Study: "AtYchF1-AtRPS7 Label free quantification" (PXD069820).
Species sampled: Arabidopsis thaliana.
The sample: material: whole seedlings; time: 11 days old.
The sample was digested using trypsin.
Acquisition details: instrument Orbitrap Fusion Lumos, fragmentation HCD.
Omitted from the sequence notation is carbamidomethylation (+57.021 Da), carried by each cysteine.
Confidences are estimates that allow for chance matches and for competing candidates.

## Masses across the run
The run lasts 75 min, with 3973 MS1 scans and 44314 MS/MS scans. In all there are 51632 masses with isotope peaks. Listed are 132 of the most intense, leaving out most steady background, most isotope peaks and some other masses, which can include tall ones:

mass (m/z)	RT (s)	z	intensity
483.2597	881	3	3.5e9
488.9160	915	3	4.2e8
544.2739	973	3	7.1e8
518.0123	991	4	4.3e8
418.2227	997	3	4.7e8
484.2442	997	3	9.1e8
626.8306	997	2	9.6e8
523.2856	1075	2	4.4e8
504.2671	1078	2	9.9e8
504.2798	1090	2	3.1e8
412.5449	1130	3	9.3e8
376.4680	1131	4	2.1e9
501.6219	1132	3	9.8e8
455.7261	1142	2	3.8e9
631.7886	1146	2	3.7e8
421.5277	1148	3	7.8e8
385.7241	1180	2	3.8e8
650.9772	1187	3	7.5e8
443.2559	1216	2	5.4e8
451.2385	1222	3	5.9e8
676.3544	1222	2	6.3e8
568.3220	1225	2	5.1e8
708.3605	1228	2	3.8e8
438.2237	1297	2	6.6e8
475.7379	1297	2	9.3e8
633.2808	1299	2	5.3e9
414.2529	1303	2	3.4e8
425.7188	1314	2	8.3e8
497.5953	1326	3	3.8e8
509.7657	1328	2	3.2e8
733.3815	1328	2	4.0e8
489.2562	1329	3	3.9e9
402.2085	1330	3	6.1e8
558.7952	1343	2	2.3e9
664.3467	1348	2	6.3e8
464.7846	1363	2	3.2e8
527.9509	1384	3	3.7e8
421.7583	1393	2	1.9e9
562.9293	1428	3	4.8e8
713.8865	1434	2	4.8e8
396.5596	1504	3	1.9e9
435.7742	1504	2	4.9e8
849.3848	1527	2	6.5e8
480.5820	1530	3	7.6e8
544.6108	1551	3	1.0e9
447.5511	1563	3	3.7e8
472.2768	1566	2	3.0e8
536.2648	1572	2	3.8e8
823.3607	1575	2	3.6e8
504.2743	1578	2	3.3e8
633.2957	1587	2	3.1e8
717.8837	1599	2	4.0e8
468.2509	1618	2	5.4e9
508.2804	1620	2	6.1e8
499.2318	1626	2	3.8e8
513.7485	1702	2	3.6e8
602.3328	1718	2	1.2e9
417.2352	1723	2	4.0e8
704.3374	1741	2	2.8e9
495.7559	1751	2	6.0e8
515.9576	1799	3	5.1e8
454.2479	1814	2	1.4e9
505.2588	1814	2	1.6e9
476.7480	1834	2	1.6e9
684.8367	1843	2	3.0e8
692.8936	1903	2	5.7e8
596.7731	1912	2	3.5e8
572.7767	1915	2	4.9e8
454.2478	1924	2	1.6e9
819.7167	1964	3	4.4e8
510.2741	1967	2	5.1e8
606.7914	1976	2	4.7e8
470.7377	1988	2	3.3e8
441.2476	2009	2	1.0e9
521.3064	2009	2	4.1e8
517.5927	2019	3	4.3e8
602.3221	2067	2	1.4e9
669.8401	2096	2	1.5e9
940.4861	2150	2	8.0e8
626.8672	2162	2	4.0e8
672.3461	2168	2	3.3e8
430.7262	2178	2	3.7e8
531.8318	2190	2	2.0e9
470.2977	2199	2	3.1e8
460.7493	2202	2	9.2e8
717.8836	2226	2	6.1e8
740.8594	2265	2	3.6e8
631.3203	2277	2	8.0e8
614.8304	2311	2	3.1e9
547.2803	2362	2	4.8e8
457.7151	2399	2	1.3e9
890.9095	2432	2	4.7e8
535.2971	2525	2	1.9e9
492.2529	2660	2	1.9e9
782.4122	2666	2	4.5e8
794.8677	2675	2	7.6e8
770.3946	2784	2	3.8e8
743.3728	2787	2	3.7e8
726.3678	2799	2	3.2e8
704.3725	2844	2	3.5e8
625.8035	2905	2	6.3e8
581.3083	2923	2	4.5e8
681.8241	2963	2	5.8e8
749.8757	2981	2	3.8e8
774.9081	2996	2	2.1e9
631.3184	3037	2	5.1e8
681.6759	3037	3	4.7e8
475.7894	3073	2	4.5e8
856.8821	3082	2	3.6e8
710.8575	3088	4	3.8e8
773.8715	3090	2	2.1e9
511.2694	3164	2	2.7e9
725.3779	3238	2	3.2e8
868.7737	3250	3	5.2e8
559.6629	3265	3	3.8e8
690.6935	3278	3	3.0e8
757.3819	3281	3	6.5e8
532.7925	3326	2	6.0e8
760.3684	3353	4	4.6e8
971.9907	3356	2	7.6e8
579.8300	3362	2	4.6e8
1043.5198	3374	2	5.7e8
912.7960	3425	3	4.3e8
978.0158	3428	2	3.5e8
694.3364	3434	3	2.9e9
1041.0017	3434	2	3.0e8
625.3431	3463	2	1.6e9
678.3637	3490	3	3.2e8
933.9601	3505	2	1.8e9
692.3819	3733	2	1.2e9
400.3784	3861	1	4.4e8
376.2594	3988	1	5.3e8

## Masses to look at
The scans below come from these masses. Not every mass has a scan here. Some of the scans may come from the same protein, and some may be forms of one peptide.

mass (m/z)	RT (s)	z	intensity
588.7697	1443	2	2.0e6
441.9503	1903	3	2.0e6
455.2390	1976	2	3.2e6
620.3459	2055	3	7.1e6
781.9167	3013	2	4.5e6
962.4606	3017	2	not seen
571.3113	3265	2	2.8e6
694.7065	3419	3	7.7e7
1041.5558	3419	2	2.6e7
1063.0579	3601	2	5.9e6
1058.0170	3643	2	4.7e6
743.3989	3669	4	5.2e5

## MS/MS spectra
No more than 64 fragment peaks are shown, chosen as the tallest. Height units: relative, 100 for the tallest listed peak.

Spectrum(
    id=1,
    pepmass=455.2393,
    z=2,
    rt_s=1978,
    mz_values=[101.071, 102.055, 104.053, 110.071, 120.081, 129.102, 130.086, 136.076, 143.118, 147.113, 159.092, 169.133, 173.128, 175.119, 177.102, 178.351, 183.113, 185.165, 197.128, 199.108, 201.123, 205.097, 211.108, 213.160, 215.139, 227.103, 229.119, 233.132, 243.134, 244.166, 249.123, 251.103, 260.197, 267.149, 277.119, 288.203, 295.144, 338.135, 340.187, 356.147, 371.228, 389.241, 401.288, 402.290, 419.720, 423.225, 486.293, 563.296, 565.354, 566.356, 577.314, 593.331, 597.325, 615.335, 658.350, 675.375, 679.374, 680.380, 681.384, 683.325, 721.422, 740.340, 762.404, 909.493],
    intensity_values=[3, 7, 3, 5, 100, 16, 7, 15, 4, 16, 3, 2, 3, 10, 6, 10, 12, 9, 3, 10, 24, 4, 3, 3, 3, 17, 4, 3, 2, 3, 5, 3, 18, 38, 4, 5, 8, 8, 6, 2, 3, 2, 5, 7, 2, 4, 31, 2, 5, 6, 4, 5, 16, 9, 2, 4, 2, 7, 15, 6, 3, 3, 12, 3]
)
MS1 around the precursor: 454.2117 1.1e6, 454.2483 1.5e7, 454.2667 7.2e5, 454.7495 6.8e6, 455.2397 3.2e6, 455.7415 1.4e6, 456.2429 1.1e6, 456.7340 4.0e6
Potential peptides:
1. FFEPEIK: very strong, 99%
From: NAD(P)-binding Rossmann-fold superfamily protein (At4g18810, F4JRN8)
Ions assigned:
m/z 102.055: immonium E
m/z 120.081: immonium F
m/z 129.102: y1-H2O
m/z 130.086: y1-NH3
m/z 147.113: y1
m/z 199.108: int EP-CO
m/z 215.139: int EI-CO
m/z 227.103: int EP
m/z 243.134: int EI
m/z 249.123: int FE-CO
m/z 260.197: y2
m/z 267.149: a2
m/z 277.119: int FE
m/z 295.144: b2
m/z 338.135: int EPE-H2O
m/z 340.187: int PEI
m/z 356.147: int EPE
m/z 371.228: y3-H2O
m/z 389.241: y3
m/z 486.293: y4
m/z 597.325: y5-H2O
m/z 615.335: y5
m/z 762.404: y6

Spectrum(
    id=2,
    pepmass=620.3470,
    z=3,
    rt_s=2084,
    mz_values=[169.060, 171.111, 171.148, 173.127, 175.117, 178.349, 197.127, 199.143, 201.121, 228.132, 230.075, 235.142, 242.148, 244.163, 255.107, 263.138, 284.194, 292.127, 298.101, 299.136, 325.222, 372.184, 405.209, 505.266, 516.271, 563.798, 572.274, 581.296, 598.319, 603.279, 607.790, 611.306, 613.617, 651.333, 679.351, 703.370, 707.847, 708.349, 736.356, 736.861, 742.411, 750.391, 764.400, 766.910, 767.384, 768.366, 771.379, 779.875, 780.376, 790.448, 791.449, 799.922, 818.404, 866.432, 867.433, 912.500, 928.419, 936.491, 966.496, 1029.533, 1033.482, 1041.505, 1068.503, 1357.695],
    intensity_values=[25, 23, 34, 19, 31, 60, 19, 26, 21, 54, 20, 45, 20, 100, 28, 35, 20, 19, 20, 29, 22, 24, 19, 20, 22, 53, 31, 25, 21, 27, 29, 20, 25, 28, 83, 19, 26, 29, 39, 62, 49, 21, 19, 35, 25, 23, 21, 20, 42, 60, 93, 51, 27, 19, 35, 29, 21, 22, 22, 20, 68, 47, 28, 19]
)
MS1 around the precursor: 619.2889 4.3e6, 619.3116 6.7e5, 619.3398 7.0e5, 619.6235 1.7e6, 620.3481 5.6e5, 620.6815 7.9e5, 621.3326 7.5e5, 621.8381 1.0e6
Potential peptides:
1. INVNGGAIAIGHPLGATGAR: strong, 90%
From: 3-ketoacyl-CoA thiolase 1, peroxisomal (KAT1, Q8LF48)
Ions assigned:
m/z 175.117: y1
m/z 228.132: b2
m/z 742.411: y8
m/z 766.910: y17++
m/z 936.491: y10

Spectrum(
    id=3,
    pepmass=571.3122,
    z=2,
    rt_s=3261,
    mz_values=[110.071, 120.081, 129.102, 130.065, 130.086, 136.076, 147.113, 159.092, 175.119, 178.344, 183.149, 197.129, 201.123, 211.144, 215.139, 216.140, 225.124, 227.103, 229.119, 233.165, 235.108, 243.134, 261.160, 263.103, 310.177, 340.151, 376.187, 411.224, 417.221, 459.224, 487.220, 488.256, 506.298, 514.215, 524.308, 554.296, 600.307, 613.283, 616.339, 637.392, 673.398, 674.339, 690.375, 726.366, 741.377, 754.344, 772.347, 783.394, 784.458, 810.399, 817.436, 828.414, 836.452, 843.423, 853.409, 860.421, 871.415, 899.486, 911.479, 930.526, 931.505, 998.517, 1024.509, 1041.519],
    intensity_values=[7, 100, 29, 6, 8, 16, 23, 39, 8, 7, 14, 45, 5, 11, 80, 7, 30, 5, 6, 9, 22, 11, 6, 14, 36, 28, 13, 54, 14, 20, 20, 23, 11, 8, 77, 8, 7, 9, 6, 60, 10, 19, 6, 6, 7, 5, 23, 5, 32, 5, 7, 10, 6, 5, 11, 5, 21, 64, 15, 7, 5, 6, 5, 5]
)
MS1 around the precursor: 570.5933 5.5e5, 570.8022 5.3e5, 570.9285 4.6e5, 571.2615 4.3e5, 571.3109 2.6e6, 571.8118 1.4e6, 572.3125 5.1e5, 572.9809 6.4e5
Potential peptides:
1. ELDFILTYK: very strong, 99%
From: NAD(P)-binding Rossmann-fold superfamily protein (At4g18810, F4JRN8)
Ions assigned:
m/z 120.081: immonium F
m/z 129.102: y1-H2O
m/z 130.086: y1-NH3
m/z 136.076: immonium Y
m/z 147.113: y1
m/z 201.123: int LD-CO
m/z 215.139: a2
m/z 225.124: b2-H2O
m/z 229.119: int LD
m/z 233.165: int FI-CO
m/z 235.108: int DF-CO
m/z 243.134: b2
m/z 261.160: int FI
m/z 263.103: int DF
m/z 310.177: y2
m/z 340.151: b3-H2O
m/z 376.187: int LDF
m/z 411.224: y3
m/z 487.220: b4-H2O
m/z 506.298: y4-H2O
m/z 524.308: y4
m/z 600.307: b5-H2O
m/z 637.392: y5
m/z 784.458: y6
m/z 899.486: y7

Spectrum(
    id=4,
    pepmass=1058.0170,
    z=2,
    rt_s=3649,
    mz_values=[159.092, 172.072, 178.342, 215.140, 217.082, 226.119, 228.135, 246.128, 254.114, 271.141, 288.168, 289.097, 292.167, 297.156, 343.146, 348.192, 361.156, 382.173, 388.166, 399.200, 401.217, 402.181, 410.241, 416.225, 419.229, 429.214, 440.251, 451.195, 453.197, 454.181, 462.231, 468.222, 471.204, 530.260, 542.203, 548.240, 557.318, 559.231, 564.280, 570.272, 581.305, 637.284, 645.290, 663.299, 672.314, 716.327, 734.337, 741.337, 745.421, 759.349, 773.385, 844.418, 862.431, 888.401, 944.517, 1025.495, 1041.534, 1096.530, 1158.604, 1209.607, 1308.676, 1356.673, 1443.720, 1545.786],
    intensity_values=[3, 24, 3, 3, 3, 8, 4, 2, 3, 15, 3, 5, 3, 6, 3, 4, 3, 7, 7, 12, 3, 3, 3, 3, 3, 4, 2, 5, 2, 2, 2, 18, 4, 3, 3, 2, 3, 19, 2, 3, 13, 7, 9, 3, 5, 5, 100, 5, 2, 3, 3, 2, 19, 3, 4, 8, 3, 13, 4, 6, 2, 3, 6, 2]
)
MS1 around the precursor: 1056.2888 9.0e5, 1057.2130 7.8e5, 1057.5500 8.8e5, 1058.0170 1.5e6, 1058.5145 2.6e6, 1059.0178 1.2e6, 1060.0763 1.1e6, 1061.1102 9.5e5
Potential peptides:
1. [Carbamyl]-QVQCISFIAYKPPSFTDA: strong, 90%
From: Ribulose bisphosphate carboxylase small subunit 1B, chloroplastic (RBCS-1B, P10796)
Ions assigned:
m/z 172.072: b1
m/z 217.082: int TD
m/z 228.135: int VQ
m/z 254.114: b2-NH3
m/z 271.141: b2
m/z 289.097: int QC
m/z 292.167: int YK
m/z 343.146: int CIS-H2O
m/z 348.192: int ISF
m/z 361.156: int CIS
m/z 382.173: b3-NH3
m/z 388.166: int VQC
m/z 399.200: b3
m/z 402.181: int QCI
m/z 410.241: int KPPS
m/z 419.229: int SFIA
m/z 429.214: int PPSF
m/z 453.197: y4
m/z 530.260: int PPSFT
m/z 542.203: b4-NH3
m/z 548.240: int PSFTD
m/z 559.231: b4
m/z 637.284: y6
m/z 645.290: int PPSFTD
m/z 672.314: b5
m/z 716.327: y7-H2O
m/z 734.337: y7
m/z 741.337: b6-H2O
m/z 759.349: b6
m/z 844.418: y8-H2O
m/z 862.431: y8
m/z 888.401: b7-H2O
m/z 1025.495: y9
m/z 1096.530: y10
m/z 1209.607: y11
m/z 1443.720: y13

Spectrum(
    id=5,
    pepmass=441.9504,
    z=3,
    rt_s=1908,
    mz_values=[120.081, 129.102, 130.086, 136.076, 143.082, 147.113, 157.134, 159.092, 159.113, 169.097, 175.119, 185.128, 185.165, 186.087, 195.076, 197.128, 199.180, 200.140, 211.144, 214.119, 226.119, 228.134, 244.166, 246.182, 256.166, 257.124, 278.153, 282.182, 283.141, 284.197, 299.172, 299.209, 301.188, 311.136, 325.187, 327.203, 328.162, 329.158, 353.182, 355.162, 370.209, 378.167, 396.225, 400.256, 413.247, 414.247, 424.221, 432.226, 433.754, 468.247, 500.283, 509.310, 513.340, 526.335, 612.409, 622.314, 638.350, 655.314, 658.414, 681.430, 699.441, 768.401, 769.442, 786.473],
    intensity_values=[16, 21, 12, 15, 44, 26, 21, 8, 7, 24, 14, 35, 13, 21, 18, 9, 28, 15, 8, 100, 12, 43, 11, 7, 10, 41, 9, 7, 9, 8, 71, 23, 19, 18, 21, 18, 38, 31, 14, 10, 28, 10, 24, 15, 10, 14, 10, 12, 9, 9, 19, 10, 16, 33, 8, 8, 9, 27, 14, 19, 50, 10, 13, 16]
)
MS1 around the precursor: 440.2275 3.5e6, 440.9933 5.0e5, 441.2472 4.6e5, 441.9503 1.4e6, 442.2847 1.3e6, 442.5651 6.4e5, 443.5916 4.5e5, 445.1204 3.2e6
Potential peptides:
1. KVINAVSVIVGPK: very strong, 99%
From: NAD(P)-binding Rossmann-fold superfamily protein (At4g18810, F4JRN8)
Ions assigned:
m/z 129.102: y1-H2O
m/z 130.086: y1-NH3
m/z 147.113: y1
m/z 211.144: b2-NH3
m/z 244.166: y2
m/z 301.188: y3
m/z 400.256: y4
m/z 509.310: b5-NH3
m/z 513.340: y5
m/z 526.335: b5
m/z 612.409: y6
m/z 681.430: y7-H2O
m/z 699.441: y7

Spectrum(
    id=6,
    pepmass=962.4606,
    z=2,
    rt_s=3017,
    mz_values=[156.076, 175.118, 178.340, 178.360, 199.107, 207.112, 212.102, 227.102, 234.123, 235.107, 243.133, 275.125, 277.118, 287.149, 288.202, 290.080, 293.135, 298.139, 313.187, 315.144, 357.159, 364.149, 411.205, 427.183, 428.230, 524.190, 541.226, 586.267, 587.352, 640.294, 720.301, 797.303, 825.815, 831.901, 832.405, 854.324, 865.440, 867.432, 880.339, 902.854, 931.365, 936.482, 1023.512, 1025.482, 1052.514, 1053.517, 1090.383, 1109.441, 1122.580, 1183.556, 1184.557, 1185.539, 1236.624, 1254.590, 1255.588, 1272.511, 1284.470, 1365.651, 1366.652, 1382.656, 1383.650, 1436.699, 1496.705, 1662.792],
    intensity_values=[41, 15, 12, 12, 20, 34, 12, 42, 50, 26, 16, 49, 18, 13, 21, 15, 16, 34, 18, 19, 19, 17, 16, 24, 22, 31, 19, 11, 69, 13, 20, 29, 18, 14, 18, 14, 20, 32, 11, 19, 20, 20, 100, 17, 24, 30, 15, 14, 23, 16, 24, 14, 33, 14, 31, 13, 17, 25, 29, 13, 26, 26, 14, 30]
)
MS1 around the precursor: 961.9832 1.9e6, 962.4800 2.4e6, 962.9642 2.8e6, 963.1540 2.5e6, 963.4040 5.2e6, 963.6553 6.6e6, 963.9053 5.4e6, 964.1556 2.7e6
Potential peptides:
1. NFPEAENVSAYDGLELR: very strong, 99%
From: NAD(P)-binding Rossmann-fold superfamily protein (At4g18810, F4JRN8)
Ions assigned:
m/z 175.118: y1
m/z 234.123: a2
m/z 288.202: y2
m/z 298.139: int PEA
m/z 427.183: int PEAE
m/z 541.226: int PEAEN
m/z 587.352: y5
m/z 640.294: int PEAENV
m/z 831.901: y15++
m/z 832.405: y15++ 13C
m/z 865.440: y7
m/z 936.482: y8
m/z 1023.512: y9
m/z 1122.580: y10
m/z 1236.624: y11
m/z 1365.651: y12
m/z 1366.652: y12 13C
m/z 1436.699: y13
m/z 1662.792: y15
Probable second peptide in the scan: SFECPVCTQYFELEVVGPGGPPDGHGDEDDEHHH, charge 4, m/z 963.15; its peaks: y1 156.076, b2 235.107, y2 293.135, b3 364.149, b6 720.301, y9 1090.383, b9 1109.441

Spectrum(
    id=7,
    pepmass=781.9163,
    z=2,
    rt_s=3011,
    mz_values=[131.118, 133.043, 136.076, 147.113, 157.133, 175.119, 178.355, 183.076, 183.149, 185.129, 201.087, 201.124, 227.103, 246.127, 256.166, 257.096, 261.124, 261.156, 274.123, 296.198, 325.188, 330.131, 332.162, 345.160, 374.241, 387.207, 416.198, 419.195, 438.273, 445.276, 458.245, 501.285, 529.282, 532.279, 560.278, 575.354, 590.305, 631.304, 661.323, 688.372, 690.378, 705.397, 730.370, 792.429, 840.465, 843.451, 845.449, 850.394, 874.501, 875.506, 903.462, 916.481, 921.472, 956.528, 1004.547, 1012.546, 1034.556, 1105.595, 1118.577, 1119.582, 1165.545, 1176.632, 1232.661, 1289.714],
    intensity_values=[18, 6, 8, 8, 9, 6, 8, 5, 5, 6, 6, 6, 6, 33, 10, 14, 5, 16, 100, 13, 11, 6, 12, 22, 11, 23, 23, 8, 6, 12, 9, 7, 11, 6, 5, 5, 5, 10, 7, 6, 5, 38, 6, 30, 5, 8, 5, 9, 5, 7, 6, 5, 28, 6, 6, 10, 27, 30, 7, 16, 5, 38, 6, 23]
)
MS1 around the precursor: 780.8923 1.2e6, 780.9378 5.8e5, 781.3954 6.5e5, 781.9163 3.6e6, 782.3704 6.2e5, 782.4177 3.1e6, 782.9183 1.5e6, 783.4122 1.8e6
Potential peptides:
1. ICIAALESPYALNK: very strong, 99%
From: NAD(P)-binding Rossmann-fold superfamily protein (At4g18810, F4JRN8)
Ions assigned:
m/z 133.043: immonium C(cam)
m/z 136.076: immonium Y
m/z 147.113: y1
m/z 157.133: int IA-CO
m/z 185.129: int IA
m/z 246.127: a2
m/z 256.166: int IAA
m/z 261.124: int PY
m/z 261.156: y2
m/z 274.123: b2
m/z 332.162: int PYA
m/z 345.160: int CIA
m/z 374.241: y3
m/z 387.207: b3
m/z 416.198: int CIAA
m/z 419.195: int SPYA
m/z 445.276: y4
m/z 458.245: b4
m/z 501.285: a5
m/z 529.282: b5
m/z 688.372: y6-NH3
m/z 705.397: y6
m/z 792.429: y7
m/z 903.462: y8-H2O
m/z 921.472: y8
m/z 1034.556: y9
m/z 1105.595: y10
m/z 1176.632: y11
m/z 1289.714: y12
Probable second peptide in the scan: EAEIDEALDISSIR, charge 2, m/z 780.89; its peaks: y1 175.119, b2 201.087, b3 330.131, y5 575.354, y6 690.378, y8 874.501, y10 1118.577

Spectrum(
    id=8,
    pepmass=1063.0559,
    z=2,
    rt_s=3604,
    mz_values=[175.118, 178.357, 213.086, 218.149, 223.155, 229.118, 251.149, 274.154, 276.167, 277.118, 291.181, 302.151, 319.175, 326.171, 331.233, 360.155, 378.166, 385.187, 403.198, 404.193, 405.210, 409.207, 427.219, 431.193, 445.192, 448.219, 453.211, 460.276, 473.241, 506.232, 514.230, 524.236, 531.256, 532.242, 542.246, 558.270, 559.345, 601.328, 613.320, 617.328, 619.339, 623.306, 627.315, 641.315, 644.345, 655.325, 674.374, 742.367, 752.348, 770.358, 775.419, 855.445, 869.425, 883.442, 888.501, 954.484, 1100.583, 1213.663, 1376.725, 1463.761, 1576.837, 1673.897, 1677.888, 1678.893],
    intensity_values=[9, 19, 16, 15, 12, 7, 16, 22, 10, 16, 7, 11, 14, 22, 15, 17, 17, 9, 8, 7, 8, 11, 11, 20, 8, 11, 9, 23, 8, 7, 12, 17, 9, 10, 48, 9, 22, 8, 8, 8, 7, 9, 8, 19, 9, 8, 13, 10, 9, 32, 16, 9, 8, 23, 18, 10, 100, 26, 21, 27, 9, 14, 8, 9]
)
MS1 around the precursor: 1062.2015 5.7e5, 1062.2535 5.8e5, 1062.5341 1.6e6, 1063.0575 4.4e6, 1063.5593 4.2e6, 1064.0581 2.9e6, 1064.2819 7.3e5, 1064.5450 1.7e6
Potential peptides:
1. [Carbamyl]-KFETLSYLPDLTDVELAK: weak, 50%
2. K[Carbamyl]FETLSYLPDLTDVELAK: very weak, 35%
From: Ribulose bisphosphate carboxylase small subunit 1B, chloroplastic (RBCS-1B, P10796)
Ions assigned for the first candidate:
m/z 213.086: int PD
m/z 218.149: y2
m/z 229.118: int DL
m/z 277.118: int FE
m/z 291.181: a2
m/z 302.151: b2-NH3
m/z 319.175: b2
m/z 326.171: int LPD
m/z 331.233: y3
m/z 360.155: int FET-H2O
m/z 378.166: int FET
m/z 427.219: int PDLT
m/z 431.193: b3-NH3
m/z 445.192: int DLTD
m/z 448.219: b3
m/z 460.276: y4
m/z 531.256: b4-H2O
m/z 532.242: b4-NH3
m/z 542.246: int PDLTD
m/z 559.345: y5
m/z 641.315: int PDLTDV
m/z 644.345: b5-H2O
m/z 674.374: y6
m/z 775.419: y7
m/z 888.501: y8
m/z 954.484: b16++
m/z 1100.583: y10
m/z 1213.663: y11
m/z 1376.725: y12
m/z 1463.761: y13
m/z 1576.837: y14
m/z 1677.888: y15
m/z 1678.893: y15 13C

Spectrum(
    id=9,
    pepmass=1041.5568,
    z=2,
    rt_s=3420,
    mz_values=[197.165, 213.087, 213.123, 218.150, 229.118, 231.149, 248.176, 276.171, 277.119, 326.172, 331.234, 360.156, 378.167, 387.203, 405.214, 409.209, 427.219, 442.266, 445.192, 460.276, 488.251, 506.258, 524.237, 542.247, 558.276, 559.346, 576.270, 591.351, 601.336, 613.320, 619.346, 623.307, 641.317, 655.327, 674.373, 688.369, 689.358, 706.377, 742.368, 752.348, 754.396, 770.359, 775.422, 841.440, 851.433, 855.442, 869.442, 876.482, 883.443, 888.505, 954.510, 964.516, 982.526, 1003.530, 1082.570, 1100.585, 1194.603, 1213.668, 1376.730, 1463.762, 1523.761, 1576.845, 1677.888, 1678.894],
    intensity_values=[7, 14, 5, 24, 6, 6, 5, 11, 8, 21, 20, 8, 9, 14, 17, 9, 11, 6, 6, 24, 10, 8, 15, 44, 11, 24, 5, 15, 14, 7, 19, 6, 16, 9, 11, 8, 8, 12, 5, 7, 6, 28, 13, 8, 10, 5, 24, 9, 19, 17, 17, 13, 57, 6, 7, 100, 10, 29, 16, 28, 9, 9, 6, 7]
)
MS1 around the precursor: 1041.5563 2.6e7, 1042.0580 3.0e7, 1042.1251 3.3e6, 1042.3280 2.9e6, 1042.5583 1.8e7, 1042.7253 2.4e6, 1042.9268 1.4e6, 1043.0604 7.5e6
Potential peptides:
1. KFETLSYLPDLTDVELAK: very strong, 99%
From: Ribulose bisphosphate carboxylase small subunit 1B, chloroplastic (RBCS-1B, P10796)
Ions assigned:
m/z 213.087: int PD
m/z 218.150: y2
m/z 229.118: int DL
m/z 248.176: a2
m/z 276.171: b2
m/z 277.119: int FE
m/z 326.172: int LPD
m/z 331.234: y3
m/z 360.156: int FET-H2O
m/z 378.167: int FET
m/z 387.203: b3-H2O
m/z 405.214: b3
m/z 427.219: int PDLT
m/z 442.266: y4-H2O
m/z 445.192: int DLTD
m/z 460.276: y4
m/z 488.251: b4-H2O
m/z 506.258: b4
m/z 542.247: int PDLTD
m/z 559.346: y5
m/z 591.351: a5
m/z 601.336: b5-H2O
m/z 619.346: b5
m/z 641.317: int PDLTDV
m/z 674.373: y6
m/z 688.369: b6-H2O
m/z 706.377: b6
m/z 775.422: y7
m/z 851.433: b7-H2O
m/z 869.442: b7
m/z 888.505: y8
m/z 964.516: b8-H2O
m/z 982.526: b8
m/z 1003.530: y9
m/z 1082.570: y10-H2O
m/z 1100.585: y10
m/z 1194.603: b10
m/z 1213.668: y11
m/z 1376.730: y12
m/z 1463.762: y13
m/z 1523.761: b13
m/z 1576.845: y14
m/z 1677.888: y15
m/z 1678.894: y15 13C

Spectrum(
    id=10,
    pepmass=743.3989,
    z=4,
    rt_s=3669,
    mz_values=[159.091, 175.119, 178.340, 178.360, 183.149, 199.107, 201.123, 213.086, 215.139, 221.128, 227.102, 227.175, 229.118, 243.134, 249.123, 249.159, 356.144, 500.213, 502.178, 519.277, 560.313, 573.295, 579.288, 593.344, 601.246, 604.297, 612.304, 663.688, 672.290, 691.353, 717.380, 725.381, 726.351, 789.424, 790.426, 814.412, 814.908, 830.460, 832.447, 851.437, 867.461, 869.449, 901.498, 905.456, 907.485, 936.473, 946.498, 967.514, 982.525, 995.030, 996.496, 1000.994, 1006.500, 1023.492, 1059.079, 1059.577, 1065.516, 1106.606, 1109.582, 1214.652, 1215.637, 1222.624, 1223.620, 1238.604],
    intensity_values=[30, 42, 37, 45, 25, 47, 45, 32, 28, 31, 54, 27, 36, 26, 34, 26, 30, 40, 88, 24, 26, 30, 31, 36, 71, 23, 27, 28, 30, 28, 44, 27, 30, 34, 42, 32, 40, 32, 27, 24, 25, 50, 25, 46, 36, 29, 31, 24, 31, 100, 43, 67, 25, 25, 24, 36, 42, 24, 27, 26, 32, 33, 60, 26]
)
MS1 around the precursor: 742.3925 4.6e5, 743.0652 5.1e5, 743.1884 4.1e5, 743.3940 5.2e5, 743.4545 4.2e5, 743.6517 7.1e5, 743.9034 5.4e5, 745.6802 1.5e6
Compared with scan 9, this peptide measures about 888.47 Da heavier. Recurring here: scan 9's b7 and b8. Moved by the same mass: that scan's y2 to 1106.606 (y9 here).
Potential peptides:
1. KFETLSYLPDLTDVELAKEVDYLLR: strong, 90%
From: Ribulose bisphosphate carboxylase small subunit 1B, chloroplastic (RBCS-1B, P10796)
Ions assigned:
m/z 175.119: y1
m/z 663.688: y17+++
m/z 832.447: y14++
m/z 851.437: b7-H2O
m/z 869.449: b7
m/z 907.485: y7
m/z 946.498: y16++
m/z 982.525: b8
m/z 995.030: y17++
m/z 1106.606: y9

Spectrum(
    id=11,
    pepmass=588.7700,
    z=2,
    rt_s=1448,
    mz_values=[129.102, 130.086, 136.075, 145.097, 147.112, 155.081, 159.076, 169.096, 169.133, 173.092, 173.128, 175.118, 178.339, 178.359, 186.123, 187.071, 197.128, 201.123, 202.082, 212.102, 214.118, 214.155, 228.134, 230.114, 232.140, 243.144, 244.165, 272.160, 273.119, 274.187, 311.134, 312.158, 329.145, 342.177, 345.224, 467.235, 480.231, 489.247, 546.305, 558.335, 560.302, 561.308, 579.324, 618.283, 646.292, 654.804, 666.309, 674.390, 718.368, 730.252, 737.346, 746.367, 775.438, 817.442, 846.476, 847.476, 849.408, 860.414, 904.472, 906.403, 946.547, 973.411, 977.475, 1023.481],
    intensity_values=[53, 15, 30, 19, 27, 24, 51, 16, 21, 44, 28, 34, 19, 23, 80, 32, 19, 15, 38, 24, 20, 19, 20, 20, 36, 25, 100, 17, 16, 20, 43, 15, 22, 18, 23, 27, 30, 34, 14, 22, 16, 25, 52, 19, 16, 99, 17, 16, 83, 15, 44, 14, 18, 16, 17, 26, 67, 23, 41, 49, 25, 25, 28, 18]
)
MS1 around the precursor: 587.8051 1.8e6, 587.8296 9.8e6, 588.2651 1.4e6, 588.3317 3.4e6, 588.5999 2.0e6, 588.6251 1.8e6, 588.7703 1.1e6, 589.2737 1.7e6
Potential peptides:
1. GGGVDELCDVR: strong, 90%
From: 3-ketoacyl-CoA thiolase 1, peroxisomal (KAT1, Q8LF48)
Ions assigned:
m/z 175.118: y1
m/z 274.187: y2
m/z 906.403: y7
Probable second peptide in the scan: EAQMCNVLGR, charge 2, m/z 589.27; its peaks: y2 232.140, b3 329.145, y3 345.224, y5 558.335, y6 718.368, y7 849.408

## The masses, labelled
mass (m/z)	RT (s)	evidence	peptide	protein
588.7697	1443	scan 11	GGGVDELCDVR	KAT1
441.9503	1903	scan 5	KVINAVSVIVGPK	NAD(P)-binding Rossmann-fold superfamily protein (F4JRN8)
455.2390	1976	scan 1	FFEPEIK	NAD(P)-binding Rossmann-fold superfamily protein (F4JRN8)
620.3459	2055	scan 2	INVNGGAIAIGHPLGATGAR	KAT1
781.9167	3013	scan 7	ICIAALESPYALNK	NAD(P)-binding Rossmann-fold superfamily protein (F4JRN8)
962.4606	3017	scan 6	NFPEAENVSAYDGLELR	NAD(P)-binding Rossmann-fold superfamily protein (F4JRN8)
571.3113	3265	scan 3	ELDFILTYK	NAD(P)-binding Rossmann-fold superfamily protein (F4JRN8)
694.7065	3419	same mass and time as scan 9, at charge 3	KFETLSYLPDLTDVELAK	RBCS-1B
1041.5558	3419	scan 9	KFETLSYLPDLTDVELAK	RBCS-1B
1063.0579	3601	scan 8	[Carbamyl]-KFETLSYLPDLTDVELAK (site uncertain)	RBCS-1B
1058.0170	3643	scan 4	[Carbamyl]-QVQCISFIAYKPPSFTDA	RBCS-1B
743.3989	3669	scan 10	KFETLSYLPDLTDVELAKEVDYLLR	RBCS-1B

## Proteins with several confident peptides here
- Scans 1, 3, 5, 6 and 7: 5 peptides of NAD(P)-binding Rossmann-fold superfamily protein (At4g18810, F4JRN8). These scans cover residues 190-202, 218-224, 319-335, 473-481 and 532-545 of its 627 residues.
- Scans 2 and 11: 2 peptides of 3-ketoacyl-CoA thiolase 1, peroxisomal (KAT1, Q8LF48). These scans cover residues 374-393 and 431-441 of its 443 residues.
- Scans 4, 8, 9 and 10: 3 peptides of Ribulose bisphosphate carboxylase small subunit 1B, chloroplastic (RBCS-1B, P10796). These scans cover residues 66-90 and 164-181 of its 181 residues.